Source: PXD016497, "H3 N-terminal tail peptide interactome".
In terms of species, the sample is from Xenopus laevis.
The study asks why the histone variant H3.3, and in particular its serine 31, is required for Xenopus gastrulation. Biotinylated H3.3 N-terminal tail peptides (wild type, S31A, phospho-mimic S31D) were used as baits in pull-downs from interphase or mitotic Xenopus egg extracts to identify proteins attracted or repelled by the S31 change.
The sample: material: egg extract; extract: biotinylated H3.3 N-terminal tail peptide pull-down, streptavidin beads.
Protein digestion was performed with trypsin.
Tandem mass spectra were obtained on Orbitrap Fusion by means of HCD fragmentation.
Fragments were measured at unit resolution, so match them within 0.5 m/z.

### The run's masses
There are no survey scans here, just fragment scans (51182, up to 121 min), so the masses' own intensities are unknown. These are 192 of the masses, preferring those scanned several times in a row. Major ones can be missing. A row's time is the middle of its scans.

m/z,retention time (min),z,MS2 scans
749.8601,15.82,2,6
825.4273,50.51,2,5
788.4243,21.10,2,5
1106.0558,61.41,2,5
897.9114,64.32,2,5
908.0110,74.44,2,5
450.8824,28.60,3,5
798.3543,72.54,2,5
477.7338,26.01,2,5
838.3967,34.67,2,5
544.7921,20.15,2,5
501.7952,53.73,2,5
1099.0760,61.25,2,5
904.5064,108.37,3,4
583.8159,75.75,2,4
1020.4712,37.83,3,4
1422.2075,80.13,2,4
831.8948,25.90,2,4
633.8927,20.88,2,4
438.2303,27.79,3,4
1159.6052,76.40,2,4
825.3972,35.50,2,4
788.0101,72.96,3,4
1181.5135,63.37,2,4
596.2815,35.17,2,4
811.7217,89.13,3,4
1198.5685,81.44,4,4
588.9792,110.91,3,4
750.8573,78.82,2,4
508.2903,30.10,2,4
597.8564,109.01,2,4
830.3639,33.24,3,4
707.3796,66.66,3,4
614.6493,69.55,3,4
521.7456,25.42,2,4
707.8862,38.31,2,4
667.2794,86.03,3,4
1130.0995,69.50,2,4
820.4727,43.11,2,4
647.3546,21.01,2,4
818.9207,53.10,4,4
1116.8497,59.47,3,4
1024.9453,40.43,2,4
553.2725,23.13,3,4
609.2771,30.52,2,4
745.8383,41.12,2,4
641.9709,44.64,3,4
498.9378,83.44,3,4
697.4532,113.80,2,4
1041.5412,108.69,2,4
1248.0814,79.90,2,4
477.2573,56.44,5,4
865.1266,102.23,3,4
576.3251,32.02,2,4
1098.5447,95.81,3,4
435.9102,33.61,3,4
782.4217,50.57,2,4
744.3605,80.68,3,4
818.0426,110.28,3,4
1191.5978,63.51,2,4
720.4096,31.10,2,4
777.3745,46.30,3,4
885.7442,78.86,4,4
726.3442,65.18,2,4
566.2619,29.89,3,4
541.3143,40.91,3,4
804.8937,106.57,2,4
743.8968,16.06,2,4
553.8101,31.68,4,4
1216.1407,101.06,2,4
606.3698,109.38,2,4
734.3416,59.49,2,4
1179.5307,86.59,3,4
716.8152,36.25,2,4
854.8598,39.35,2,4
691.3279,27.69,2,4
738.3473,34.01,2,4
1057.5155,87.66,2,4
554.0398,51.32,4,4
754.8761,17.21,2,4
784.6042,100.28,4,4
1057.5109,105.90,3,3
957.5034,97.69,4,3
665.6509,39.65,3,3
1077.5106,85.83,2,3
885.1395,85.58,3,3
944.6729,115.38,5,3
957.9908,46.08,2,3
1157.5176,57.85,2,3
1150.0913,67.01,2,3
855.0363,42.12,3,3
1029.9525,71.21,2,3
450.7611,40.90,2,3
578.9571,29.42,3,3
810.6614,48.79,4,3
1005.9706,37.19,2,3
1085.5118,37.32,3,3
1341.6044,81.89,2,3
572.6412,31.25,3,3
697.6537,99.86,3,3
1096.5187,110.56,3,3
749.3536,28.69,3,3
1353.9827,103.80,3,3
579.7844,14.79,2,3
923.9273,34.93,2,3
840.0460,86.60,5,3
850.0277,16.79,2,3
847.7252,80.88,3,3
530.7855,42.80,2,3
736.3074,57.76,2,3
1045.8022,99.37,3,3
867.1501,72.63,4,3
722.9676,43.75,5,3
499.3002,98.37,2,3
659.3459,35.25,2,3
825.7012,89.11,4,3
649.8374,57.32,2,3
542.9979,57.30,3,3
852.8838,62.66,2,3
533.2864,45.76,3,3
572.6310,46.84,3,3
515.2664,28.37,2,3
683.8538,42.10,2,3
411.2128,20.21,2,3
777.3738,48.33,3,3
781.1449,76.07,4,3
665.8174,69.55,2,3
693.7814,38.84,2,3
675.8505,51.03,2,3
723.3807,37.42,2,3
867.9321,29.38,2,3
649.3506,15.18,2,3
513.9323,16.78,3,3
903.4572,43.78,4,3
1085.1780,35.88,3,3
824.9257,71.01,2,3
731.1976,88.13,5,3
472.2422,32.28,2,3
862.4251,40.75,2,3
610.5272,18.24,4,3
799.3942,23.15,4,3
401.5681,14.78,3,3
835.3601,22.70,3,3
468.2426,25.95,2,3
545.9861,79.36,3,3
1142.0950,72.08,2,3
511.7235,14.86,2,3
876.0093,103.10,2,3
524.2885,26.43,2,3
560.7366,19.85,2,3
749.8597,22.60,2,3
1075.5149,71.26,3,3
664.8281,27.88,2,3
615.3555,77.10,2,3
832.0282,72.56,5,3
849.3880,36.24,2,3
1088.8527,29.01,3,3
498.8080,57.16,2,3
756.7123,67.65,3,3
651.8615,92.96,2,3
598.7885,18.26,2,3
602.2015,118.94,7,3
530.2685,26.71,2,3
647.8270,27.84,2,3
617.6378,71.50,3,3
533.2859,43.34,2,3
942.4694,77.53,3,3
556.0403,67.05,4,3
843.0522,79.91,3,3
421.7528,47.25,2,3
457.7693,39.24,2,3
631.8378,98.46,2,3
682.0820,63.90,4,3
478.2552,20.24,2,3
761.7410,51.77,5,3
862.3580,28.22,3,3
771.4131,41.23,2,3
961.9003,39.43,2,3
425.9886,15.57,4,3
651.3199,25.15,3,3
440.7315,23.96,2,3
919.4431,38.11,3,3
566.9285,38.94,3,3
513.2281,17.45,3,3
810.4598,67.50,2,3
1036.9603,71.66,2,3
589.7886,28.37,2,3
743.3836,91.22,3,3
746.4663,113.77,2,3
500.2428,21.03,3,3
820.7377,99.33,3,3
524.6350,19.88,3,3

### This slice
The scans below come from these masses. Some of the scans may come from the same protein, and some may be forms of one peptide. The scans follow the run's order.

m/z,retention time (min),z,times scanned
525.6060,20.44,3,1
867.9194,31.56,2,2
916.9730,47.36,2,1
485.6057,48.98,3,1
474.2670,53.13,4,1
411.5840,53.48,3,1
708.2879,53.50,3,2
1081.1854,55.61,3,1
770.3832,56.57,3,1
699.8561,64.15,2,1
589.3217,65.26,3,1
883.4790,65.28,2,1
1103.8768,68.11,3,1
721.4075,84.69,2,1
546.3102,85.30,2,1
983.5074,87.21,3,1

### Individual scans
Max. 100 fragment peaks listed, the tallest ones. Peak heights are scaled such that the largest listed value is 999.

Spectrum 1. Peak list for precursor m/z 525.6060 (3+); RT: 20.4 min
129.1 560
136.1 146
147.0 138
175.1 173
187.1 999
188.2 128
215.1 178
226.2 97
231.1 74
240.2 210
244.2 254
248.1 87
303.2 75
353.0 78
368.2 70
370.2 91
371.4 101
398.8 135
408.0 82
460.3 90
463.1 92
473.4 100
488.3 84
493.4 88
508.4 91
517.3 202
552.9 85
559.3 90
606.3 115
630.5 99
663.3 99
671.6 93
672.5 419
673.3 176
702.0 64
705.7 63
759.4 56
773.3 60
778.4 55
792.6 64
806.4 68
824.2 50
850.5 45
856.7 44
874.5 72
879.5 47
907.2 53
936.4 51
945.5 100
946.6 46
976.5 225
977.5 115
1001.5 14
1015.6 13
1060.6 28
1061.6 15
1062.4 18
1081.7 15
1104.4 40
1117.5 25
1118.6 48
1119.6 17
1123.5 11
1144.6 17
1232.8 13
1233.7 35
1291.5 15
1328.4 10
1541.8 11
Ranking:
- TIQDGDADELTIKR (confident, 99%)
From: Lysine-specific demethylase 3A-B (kdm3a-b, Q5HZN1) (or a close relative)
Peak labels:
y1	175.1
a2	187.1
b2	215.1
y2	303.2
y8++ or b9++	473.4
y4	517.3
y10++	559.3
y5	630.5
y6	759.4
y7	874.5
y8	945.5
y8 isotope	946.6
y9	1060.6
y9 isotope	1061.6
y10	1117.5

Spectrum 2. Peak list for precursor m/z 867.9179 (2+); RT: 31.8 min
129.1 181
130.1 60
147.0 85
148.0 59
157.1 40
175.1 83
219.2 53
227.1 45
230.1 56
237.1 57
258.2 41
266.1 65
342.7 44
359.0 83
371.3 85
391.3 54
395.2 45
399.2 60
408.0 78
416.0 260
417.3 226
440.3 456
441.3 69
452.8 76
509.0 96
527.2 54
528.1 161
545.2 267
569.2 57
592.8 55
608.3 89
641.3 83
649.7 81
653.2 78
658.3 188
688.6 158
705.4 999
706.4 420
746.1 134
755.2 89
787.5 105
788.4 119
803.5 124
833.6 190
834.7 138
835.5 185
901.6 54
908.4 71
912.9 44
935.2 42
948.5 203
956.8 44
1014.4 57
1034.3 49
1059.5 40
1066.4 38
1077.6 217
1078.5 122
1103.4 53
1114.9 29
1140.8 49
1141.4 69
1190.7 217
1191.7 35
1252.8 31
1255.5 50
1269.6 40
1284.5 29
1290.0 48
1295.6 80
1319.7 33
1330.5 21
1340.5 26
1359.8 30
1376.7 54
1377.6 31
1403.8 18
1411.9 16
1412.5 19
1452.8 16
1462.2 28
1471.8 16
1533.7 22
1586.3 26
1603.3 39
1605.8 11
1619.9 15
Ranking:
- (+42.01)-SDNGELEDKPPAPPAR (confident, 99%)
From: non-specific serine/threonine protein kinase (pak2.L, A0A1L8GBH3)
Peak labels:
y1-H2O	157.1
y1	175.1
b2-H2O	227.1
b3	359.0
b4-NH3	399.2
b4	416.0
y8++	417.3
y4	440.3
y4 isotope	441.3
b5-H2O	527.2
b5-NH3	528.1
b5	545.2
y6	608.3
b6-NH3	641.3
b6	658.3
y7	705.4
y7 isotope	706.4
y14++	746.1
b7	787.5
y15++	803.5
y8	833.6
y9	948.5
y10-H2O	1059.5
y10	1077.6
y10 isotope	1078.5
y11	1190.7
y11 isotope	1191.7
b12	1295.6
y12	1319.7
y13-NH3	1359.8
y13	1376.7
y13 isotope	1377.6
b14-H2O	1471.8
y15	1605.8

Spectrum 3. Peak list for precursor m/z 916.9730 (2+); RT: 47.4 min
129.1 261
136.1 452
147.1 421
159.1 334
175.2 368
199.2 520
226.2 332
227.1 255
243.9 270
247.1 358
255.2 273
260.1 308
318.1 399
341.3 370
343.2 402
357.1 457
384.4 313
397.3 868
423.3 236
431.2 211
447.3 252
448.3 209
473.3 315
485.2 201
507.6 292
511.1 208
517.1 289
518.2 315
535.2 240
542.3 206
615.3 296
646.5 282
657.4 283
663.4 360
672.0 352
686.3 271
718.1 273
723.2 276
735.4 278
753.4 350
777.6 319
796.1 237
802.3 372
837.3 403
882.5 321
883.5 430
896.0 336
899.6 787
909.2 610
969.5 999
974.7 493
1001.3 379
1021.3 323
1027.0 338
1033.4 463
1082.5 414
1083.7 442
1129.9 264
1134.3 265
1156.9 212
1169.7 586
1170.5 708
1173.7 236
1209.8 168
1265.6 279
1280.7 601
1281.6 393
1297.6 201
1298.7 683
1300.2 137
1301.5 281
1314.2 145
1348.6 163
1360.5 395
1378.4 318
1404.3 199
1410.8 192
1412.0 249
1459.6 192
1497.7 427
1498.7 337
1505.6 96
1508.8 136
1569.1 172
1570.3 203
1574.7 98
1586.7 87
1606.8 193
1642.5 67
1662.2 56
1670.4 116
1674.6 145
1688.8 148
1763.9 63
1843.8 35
Ranking:
- YTASLQSLSEQEVHLK (confident, 99%)
From: Structural maintenance of chromosomes protein 4 (smc4, P50532)
Peak labels:
y1-H2O	129.1
y1	147.1
b2-H2O	247.1
y2	260.1
y3	397.3
b4	423.3
y8++	485.2
b5-H2O	518.2
y9++	542.3
y6-H2O	735.4
y6	753.4
y7	882.5
y8	969.5
y9	1082.5
y10	1169.7
y11	1297.6
y12	1410.8
y13	1497.7
y13 isotope	1498.7

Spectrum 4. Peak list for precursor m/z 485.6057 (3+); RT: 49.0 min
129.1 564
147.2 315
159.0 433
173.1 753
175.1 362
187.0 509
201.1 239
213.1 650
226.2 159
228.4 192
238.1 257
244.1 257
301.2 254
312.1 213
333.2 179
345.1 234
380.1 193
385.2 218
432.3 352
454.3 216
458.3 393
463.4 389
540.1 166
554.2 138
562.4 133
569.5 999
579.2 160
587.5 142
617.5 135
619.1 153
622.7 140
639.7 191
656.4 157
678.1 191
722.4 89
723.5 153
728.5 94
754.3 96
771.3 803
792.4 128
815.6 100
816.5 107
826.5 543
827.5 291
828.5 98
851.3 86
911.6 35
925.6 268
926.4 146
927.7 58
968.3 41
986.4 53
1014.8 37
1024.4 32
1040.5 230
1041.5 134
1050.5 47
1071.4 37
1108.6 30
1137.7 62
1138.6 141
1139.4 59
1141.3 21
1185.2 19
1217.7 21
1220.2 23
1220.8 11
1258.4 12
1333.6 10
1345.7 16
Ranking:
- VSMPDVGLNLKGPK (confident, 99%)
From: LOW QUALITY PROTEIN: neuroblast differentiation-associated protein AHNAK (ahnak.L, A0A8J1MWV8)
Peak labels:
y1-H2O	129.1
y1	147.2
a2	159.0
b2	187.0
y2-H2O	226.2
y2	244.1
y3	301.2
y11+++	380.1
y7++	385.2
y9++	463.4
y11++	569.5
y6	656.4
y8	826.5
y8 isotope	827.5
y9	925.6
y9 isotope	926.4
y10	1040.5
y10 isotope	1041.5
y11	1137.7

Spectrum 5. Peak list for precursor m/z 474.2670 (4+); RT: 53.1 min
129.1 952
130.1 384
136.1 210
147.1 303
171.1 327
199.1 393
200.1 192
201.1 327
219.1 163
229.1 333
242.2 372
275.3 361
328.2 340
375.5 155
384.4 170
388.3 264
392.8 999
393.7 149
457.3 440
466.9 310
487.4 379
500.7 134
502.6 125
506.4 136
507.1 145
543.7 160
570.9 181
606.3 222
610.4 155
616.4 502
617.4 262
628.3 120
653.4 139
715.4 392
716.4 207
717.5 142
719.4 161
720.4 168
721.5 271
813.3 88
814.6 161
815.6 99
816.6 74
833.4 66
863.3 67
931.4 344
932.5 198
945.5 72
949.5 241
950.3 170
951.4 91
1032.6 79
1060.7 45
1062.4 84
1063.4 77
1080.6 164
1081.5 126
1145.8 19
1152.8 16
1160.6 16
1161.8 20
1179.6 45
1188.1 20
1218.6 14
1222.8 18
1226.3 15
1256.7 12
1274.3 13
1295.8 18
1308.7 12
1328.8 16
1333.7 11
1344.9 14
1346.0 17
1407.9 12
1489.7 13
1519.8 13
Ranking:
- TQSHPPTLSMVVEVLKK (confident, 99%)
From: Protein B4 (b4, P15308)
Peak labels:
y1-H2O	129.1
y1	147.1
y2	275.3
b7++	375.5
y3	388.3
y4	487.4
y5	616.4
y5 isotope	617.4
y6	715.4
y6 isotope	716.4
y7	814.6
y7 isotope	815.6
y15++	833.4
y8	945.5
b9	949.5
b9 isotope	950.3
y9	1032.6
b10-H2O	1062.4
b10	1080.6
b10 isotope	1081.5
y10	1145.8
b11	1179.6

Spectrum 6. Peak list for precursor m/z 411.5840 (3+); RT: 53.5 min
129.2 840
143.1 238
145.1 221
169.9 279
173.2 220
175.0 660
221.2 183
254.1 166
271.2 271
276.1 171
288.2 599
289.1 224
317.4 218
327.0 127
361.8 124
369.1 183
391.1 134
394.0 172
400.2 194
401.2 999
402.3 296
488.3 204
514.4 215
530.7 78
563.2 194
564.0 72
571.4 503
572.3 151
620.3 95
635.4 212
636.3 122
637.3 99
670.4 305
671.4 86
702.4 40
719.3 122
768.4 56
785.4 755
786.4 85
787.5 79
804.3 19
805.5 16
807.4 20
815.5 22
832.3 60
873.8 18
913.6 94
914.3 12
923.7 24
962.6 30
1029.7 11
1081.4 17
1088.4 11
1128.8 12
Ranking:
- ATFKDVGLLLR (confident, 99%)
From: Structural maintenance of chromosomes protein 4 (smc4, P50532)
Peak labels:
a2	145.1
b2	173.2
y1	175.0
y2-NH3	271.2
y2	288.2
y3	401.2
y3 isotope	402.3
y4	514.4
y9++	530.7
b5	563.2
b5 isotope	564.0
y5	571.4
y5 isotope	572.3
y6	670.4
y6 isotope	671.4
b7-NH3	702.4
b7	719.3
y7-NH3	768.4
y7	785.4
y7 isotope	786.4
b8-NH3	815.5
b8	832.3
y8	913.6

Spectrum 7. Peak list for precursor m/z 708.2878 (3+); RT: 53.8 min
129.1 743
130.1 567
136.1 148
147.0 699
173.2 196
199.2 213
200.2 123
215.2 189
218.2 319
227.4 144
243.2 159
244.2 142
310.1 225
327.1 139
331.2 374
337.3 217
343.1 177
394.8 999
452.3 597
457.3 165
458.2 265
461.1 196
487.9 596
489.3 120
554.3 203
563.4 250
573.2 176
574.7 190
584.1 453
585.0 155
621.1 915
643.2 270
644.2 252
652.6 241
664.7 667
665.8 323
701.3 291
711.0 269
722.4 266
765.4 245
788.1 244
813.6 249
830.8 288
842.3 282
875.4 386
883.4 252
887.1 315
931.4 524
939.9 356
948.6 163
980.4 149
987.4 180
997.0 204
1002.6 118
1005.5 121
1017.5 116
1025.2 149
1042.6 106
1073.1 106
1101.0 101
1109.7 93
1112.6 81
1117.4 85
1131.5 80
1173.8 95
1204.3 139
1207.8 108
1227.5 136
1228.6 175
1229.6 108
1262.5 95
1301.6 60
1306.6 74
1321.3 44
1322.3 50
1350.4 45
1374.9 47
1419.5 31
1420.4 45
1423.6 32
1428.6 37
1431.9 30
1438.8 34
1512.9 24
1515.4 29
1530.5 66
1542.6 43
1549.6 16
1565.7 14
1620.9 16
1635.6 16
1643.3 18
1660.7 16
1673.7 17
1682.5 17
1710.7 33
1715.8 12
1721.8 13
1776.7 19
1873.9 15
Ranking:
- EDQEEEDDDIEDSVETPK picked at isotope +1 (confident, 98%)
From: Importin N-terminal domain-containing protein (XELAEV_18007012mg, A0A974I426)
Peak labels:
y1-H2O	129.1
y1	147.0
y3++	173.2
y3-H2O	327.1
y6++	331.2
y4-NH3	457.3
y5	573.2
y15++ or b7	875.4
b16++ or y16++	939.9
y17++	997.0
y9	1017.5
b13	1549.6

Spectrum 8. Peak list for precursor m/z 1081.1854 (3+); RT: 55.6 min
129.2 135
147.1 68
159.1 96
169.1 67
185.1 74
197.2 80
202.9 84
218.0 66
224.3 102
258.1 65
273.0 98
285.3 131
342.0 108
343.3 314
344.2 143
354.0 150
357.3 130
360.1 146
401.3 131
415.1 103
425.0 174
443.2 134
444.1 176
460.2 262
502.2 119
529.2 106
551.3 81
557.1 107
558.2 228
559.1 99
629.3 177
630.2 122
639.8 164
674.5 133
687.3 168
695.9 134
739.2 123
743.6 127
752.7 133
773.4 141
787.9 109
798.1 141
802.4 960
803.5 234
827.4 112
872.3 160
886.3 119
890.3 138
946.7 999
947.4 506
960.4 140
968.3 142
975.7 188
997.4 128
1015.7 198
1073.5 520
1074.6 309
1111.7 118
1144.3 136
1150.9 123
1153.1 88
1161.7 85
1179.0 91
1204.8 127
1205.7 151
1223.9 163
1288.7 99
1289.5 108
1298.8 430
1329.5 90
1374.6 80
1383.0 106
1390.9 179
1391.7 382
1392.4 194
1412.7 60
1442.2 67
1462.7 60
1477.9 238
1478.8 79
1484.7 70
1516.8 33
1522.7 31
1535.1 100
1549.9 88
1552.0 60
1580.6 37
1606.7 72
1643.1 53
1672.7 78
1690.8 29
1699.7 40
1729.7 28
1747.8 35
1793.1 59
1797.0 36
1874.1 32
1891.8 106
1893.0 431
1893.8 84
Ranking:
- ASNSTWGESTETVPSTESSTEGTIPFSKPVK (confident, 99%)
From: Integrator complex subunit 4 (ints4, Q68F70)
Peak labels:
y1-H2O	129.2
y1	147.1
b3	273.0
y3	343.3
b4	360.1
b5-H2O	443.2
b5-NH3	444.1
y5	558.2
y5 isotope	559.1
b6-H2O	629.3
b7-NH3 or y6-H2O	687.3
y13++	695.9
y7	802.4
y7 isotope	803.5
y18++	946.7
y10	1073.5
y10 isotope	1074.6
y22++	1161.7
y13	1390.9
y14	1477.9
y14 isotope	1478.8
y15	1606.7
y16-NH3	1690.8
b17-NH3	1747.8
y18-H2O	1874.1
y18	1891.8

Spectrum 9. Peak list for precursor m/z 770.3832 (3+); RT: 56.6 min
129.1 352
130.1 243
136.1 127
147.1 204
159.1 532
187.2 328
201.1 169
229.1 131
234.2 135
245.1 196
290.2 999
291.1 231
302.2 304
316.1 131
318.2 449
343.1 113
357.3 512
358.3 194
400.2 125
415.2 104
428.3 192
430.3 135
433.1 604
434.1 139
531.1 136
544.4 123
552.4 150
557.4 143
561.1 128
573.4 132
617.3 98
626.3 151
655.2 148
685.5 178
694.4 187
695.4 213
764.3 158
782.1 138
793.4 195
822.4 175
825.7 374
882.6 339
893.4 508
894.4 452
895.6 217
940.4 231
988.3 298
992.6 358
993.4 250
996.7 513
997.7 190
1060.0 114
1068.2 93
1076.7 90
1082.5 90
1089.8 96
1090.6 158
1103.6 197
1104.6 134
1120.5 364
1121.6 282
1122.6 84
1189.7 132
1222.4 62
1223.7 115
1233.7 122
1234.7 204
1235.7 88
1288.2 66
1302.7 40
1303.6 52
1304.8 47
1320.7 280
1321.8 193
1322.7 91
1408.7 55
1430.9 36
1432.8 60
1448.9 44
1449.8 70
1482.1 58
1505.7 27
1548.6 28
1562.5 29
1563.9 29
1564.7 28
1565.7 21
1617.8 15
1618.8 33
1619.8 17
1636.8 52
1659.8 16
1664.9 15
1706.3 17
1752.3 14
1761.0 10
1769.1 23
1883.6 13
Ranking:
- MWDLNSNQSIQVAQHEAPIK (confident, 99%)
From: Rae1 protein homolog (XELAEV_18043499mg, A0A974H2F2)
Peak labels:
y1-H2O	129.1
y1	147.1
immonium W	159.1
a2	290.2
b2	318.2
y3	357.3
y4	428.3
b3	433.1
b3 isotope	434.1
y5	557.4
y10++	561.1
y11++	617.3
y17+++	626.3
y6	694.4
y14++	782.1
y7	822.4
y15++	825.7
y16++	882.6
y8	893.4
y9	992.6
y9 isotope	993.4
y18++	996.7
b19++	1082.5
y19++	1089.8
y10-NH3	1103.6
y10-NH3 isotope	1104.6
y10	1120.5
y10 isotope	1121.6
y11	1233.7
y12-H2O	1302.7
y12-NH3	1303.6
y12	1320.7
y12 isotope	1321.8
y13-H2O	1430.9
y13	1448.9

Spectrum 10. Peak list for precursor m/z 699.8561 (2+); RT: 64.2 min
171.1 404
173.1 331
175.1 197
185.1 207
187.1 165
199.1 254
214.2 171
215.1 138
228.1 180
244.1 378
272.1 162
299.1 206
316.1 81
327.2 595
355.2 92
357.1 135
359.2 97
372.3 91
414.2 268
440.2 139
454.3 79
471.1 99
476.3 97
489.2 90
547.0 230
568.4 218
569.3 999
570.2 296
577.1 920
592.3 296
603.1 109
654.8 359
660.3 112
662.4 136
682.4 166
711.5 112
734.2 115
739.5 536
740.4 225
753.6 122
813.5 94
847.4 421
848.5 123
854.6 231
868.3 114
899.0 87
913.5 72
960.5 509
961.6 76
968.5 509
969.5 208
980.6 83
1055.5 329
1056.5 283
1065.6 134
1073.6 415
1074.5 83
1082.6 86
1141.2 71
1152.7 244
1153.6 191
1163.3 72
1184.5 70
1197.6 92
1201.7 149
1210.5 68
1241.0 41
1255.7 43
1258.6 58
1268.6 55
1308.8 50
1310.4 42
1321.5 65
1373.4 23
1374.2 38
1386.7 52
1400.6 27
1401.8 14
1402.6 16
Ranking:
- MDPSNDGLPLAIR (confident, 99%)
From: MGC80413 protein (sec24c.S, Q641I5)
Peak labels:
y1	175.1
a3	316.1
y3	359.2
y4-H2O	454.3
y5	569.3
y5 isotope	570.2
y11++	577.1
b6	660.3
y6	682.4
y7	739.5
y7 isotope	740.4
y8	854.6
y9	968.5
y9 isotope	969.5
y10	1055.5
y11	1152.7
y11 isotope	1153.6

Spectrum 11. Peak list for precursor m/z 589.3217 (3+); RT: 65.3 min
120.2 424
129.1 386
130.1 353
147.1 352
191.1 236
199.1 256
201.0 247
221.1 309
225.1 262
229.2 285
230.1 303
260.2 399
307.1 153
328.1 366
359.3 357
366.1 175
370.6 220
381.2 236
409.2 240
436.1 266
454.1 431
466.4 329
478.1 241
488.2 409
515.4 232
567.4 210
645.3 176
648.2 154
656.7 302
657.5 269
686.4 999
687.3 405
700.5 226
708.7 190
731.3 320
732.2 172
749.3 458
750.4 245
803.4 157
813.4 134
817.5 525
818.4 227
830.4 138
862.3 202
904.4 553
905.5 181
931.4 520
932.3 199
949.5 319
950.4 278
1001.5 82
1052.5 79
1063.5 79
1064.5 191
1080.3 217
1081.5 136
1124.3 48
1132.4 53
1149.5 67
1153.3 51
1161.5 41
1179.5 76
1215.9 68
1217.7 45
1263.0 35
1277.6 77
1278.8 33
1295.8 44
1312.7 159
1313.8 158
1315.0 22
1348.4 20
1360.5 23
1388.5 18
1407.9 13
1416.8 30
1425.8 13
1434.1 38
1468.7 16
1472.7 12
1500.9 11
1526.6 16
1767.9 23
Relative to scan 5, the neutral mass is about 128.10 Da lighter. Shared peaks include scan 5's b9, b11 and y1. Moved by the same mass: that scan's y3 to 260.2 (y2 here), y4 to 359.3 (y3 here), y5 to 488.2 (y4 here), y7 to 686.4 (y6 here), y8 to 817.5 (y7 here).
Ranking:
- TQSHPPTLSMVVEVLK (confident, 99%)
From: Protein B4 (b4, P15308)
Peak labels:
y1-H2O	129.1
y1	147.1
b2	230.1
y2	260.2
y3	359.3
y7++	409.2
b4-H2O	436.1
b4	454.1
b9-H2O++	466.4
y4	488.2
b6 or y12-H2O++	648.2
y12++	656.7
y6	686.4
y6 isotope	687.3
b7-H2O	731.3
b7-H2O isotope	732.2
b7	749.3
b7 isotope	750.4
y7	817.5
y7 isotope	818.4
b8	862.3
y8	904.4
y8 isotope	905.5
b9-H2O	931.4
b9-H2O isotope	932.3
b9	949.5
a10	1052.5
b10-NH3	1063.5
b11-H2O	1161.5
b11	1179.5
y12-NH3	1295.8
y12	1312.7
y12 isotope	1313.8

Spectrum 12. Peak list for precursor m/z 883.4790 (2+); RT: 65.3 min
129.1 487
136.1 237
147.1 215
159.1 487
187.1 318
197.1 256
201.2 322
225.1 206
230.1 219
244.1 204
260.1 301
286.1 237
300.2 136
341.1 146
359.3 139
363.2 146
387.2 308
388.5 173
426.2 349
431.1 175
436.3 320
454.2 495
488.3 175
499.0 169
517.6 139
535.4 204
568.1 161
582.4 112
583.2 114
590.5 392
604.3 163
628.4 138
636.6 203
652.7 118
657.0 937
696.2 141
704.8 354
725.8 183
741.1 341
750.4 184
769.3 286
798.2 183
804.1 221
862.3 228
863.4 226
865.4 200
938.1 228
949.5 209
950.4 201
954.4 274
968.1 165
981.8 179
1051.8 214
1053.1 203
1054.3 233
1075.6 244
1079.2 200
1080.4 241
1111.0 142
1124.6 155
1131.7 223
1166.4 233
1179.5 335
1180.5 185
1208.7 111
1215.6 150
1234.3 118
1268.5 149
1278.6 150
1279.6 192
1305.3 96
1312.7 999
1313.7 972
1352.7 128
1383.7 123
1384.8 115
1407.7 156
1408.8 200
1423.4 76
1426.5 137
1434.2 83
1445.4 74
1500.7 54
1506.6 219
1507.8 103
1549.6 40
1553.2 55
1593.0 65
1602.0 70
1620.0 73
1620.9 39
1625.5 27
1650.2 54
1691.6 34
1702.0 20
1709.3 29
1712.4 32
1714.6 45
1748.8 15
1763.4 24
The same neutral mass as scan 11, in a different charge state and at about the same time. Shared peaks include scan 11's b9, b11, y1, y2, y3, y4, y12 and y12++.
Ranking:
- TQSHPPTLSMVVEVLK (confident, 99%)
From: Protein B4 (b4, P15308)
Peak labels:
y1-H2O	129.1
y1	147.1
b2	230.1
y2	260.1
b3-NH3	300.2
y3	359.3
a4	426.2
b4-H2O	436.3
b4	454.2
y4	488.3
b11++	590.5
y12++	657.0
b13++	704.8
b8	862.3
b9	949.5
b10	1080.4
b11	1179.5
b11 isotope	1180.5
y11	1215.6
b12	1278.6
y12	1312.7
y12 isotope	1313.7
b13	1407.7
b14	1506.6
b14 isotope	1507.8
b15-H2O	1602.0
b15	1620.0
b15 isotope	1620.9

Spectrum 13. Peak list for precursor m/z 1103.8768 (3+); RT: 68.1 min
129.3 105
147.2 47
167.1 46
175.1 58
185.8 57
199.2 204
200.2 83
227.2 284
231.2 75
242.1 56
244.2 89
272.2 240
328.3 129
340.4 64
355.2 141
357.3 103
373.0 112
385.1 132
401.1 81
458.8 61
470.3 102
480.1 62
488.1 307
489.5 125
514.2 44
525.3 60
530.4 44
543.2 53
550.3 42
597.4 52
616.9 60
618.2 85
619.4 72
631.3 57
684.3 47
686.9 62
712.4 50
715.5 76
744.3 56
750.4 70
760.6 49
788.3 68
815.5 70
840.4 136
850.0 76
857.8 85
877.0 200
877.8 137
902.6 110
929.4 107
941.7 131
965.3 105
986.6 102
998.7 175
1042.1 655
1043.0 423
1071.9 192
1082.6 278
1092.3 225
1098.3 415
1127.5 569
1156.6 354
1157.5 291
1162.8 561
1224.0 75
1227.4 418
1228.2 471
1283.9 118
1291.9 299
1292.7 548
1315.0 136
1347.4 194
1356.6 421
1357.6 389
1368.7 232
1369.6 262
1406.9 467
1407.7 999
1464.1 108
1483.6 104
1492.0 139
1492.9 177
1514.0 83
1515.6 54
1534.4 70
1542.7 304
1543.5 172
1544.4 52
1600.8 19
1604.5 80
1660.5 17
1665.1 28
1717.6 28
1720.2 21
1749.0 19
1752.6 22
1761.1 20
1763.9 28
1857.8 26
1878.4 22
Ranking:
- LLTGLTEEEAAVSGGEIRDPDAPSIGQDGGQAR (confident, 99%)
From: Selenide, water dikinase 2 (sephs3.L, A0A8J0Q934)
Peak labels:
y1	175.1
a2	199.2
b2	227.2
b3	328.3
b4	385.1
y5-H2O or a5	470.3
y5	488.1
y11++	543.2
y8	788.3
y17++	877.0
y18++	941.7
b9	986.6
y20++	998.7
y21++	1042.1
y22-H2O++	1082.6
precursor-H2O+++	1098.3
y23++	1127.5
y12	1156.6
y12 isotope	1157.5
y24++	1162.8
y25++	1227.4
y26++	1291.9
y27-H2O++	1347.4
y14	1368.7
y28++	1406.9
y15	1483.6
y30++	1492.0
y31++	1542.7

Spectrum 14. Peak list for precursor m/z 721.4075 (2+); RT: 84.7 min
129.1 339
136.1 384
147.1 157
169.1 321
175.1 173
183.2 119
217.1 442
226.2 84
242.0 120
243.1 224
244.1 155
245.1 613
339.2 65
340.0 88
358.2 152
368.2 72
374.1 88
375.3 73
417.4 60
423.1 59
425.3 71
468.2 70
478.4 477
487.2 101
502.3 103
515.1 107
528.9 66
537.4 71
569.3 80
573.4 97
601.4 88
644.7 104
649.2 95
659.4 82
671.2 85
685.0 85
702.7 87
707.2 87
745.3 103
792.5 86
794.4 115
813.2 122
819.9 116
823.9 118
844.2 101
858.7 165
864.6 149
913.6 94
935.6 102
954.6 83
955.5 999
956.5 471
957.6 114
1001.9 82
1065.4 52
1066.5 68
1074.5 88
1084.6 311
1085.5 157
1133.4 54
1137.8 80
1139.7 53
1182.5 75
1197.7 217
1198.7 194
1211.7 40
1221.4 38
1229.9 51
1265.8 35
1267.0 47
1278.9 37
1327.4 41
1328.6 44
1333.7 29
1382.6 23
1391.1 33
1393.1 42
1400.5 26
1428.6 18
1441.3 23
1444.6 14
Ranking:
- LMIEPLQDTLLR (confident, 99%)
From: Cullin-2 (cul2.S, A0A1L8FQQ7)
Peak labels:
y1	175.1
a2	217.1
b2	245.1
b3	358.2
y8++	478.4
b4	487.2
y4	502.3
y6	745.3
y8	955.5
y8 isotope	956.5
y9-H2O	1066.5
y9	1084.6
y9 isotope	1085.5
y10	1197.7
y10 isotope	1198.7
y11	1328.6

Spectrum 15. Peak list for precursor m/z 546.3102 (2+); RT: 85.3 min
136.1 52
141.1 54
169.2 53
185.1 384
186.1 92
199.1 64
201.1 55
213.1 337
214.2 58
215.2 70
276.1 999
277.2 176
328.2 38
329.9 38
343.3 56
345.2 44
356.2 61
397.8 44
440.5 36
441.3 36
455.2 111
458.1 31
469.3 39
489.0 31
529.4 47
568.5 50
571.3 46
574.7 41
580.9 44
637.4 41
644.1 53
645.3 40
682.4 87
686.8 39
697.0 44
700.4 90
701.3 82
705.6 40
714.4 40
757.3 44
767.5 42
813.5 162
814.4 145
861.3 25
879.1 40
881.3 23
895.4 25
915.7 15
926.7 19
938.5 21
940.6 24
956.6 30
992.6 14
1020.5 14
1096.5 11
Ranking: none found

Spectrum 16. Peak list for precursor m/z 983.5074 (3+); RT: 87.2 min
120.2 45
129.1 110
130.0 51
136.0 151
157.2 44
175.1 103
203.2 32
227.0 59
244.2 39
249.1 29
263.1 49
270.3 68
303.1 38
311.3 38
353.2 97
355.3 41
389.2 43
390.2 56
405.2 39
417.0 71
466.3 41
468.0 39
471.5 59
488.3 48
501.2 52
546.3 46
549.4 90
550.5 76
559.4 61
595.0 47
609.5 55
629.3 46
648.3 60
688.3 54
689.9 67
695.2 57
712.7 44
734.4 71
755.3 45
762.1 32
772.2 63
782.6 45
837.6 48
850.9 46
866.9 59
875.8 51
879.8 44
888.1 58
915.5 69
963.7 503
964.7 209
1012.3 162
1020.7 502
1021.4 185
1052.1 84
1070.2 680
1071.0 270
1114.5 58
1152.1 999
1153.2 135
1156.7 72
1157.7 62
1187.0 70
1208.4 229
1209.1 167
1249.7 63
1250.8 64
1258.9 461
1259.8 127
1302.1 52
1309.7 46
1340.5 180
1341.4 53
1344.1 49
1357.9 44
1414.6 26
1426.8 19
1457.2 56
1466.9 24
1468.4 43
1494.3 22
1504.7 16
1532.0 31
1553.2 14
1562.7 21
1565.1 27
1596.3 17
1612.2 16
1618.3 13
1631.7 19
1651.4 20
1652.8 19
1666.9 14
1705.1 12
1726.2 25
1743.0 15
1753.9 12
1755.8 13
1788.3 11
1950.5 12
Ranking:
- VGLYTIYVNPANTYQFAVGGRDQFVR (confident, 99%)
From: DDB1- and CUL4-associated factor 8 (dcaf8, Q6NRH1)
Peak labels:
immonium F	120.2
a2	129.1
immonium Y	136.0
y1	175.1
b3	270.3
y8++	468.0
y4	549.4
b6-H2O	629.3
y13++	772.2
y15++	879.8
y17++	963.7
y18++	1020.7
y19++	1070.2
y21++	1208.4
y22++	1258.9
y23++	1340.5

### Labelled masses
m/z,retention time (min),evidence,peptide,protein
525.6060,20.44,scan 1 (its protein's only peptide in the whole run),TIQDGDADELTIKR,kdm3a-b (or a close relative) (rests on one peptide)
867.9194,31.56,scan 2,(+42.01)-SDNGELEDKPPAPPAR,pak2.L
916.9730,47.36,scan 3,YTASLQSLSEQEVHLK,smc4
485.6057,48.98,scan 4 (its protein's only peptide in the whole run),VSMPDVGLNLKGPK,ahnak.L (rests on one peptide)
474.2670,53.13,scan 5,TQSHPPTLSMVVEVLKK,b4
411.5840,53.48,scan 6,ATFKDVGLLLR,smc4
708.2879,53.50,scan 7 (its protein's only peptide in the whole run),EDQEEEDDDIEDSVETPK picked at isotope +1,Importin N-terminal domain-containing protein (A0A974I426) (rests on one peptide)
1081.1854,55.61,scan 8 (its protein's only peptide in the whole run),ASNSTWGESTETVPSTESSTEGTIPFSKPVK,ints4 (rests on one peptide)
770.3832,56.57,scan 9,MWDLNSNQSIQVAQHEAPIK,Rae1 protein homolog (A0A974H2F2)
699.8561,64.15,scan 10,MDPSNDGLPLAIR,sec24c.S
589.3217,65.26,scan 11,TQSHPPTLSMVVEVLK,b4
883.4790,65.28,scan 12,TQSHPPTLSMVVEVLK,b4
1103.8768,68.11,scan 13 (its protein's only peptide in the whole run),LLTGLTEEEAAVSGGEIRDPDAPSIGQDGGQAR,sephs3.L (rests on one peptide)
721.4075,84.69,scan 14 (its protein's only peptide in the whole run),LMIEPLQDTLLR,cul2.S (rests on one peptide)
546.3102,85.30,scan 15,no label,-
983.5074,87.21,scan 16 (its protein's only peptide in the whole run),VGLYTIYVNPANTYQFAVGGRDQFVR,dcaf8 (rests on one peptide)

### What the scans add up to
- Scans 3 and 6: 2 peptides of Structural maintenance of chromosomes protein 4 (smc4, P50532). These scans cover residues 198-208 and 815-830 of its 1290 residues.
- Scans 5, 11 and 12: 2 peptides of Protein B4 (b4, P15308). These scans cover residues 38-54 of its 273 residues.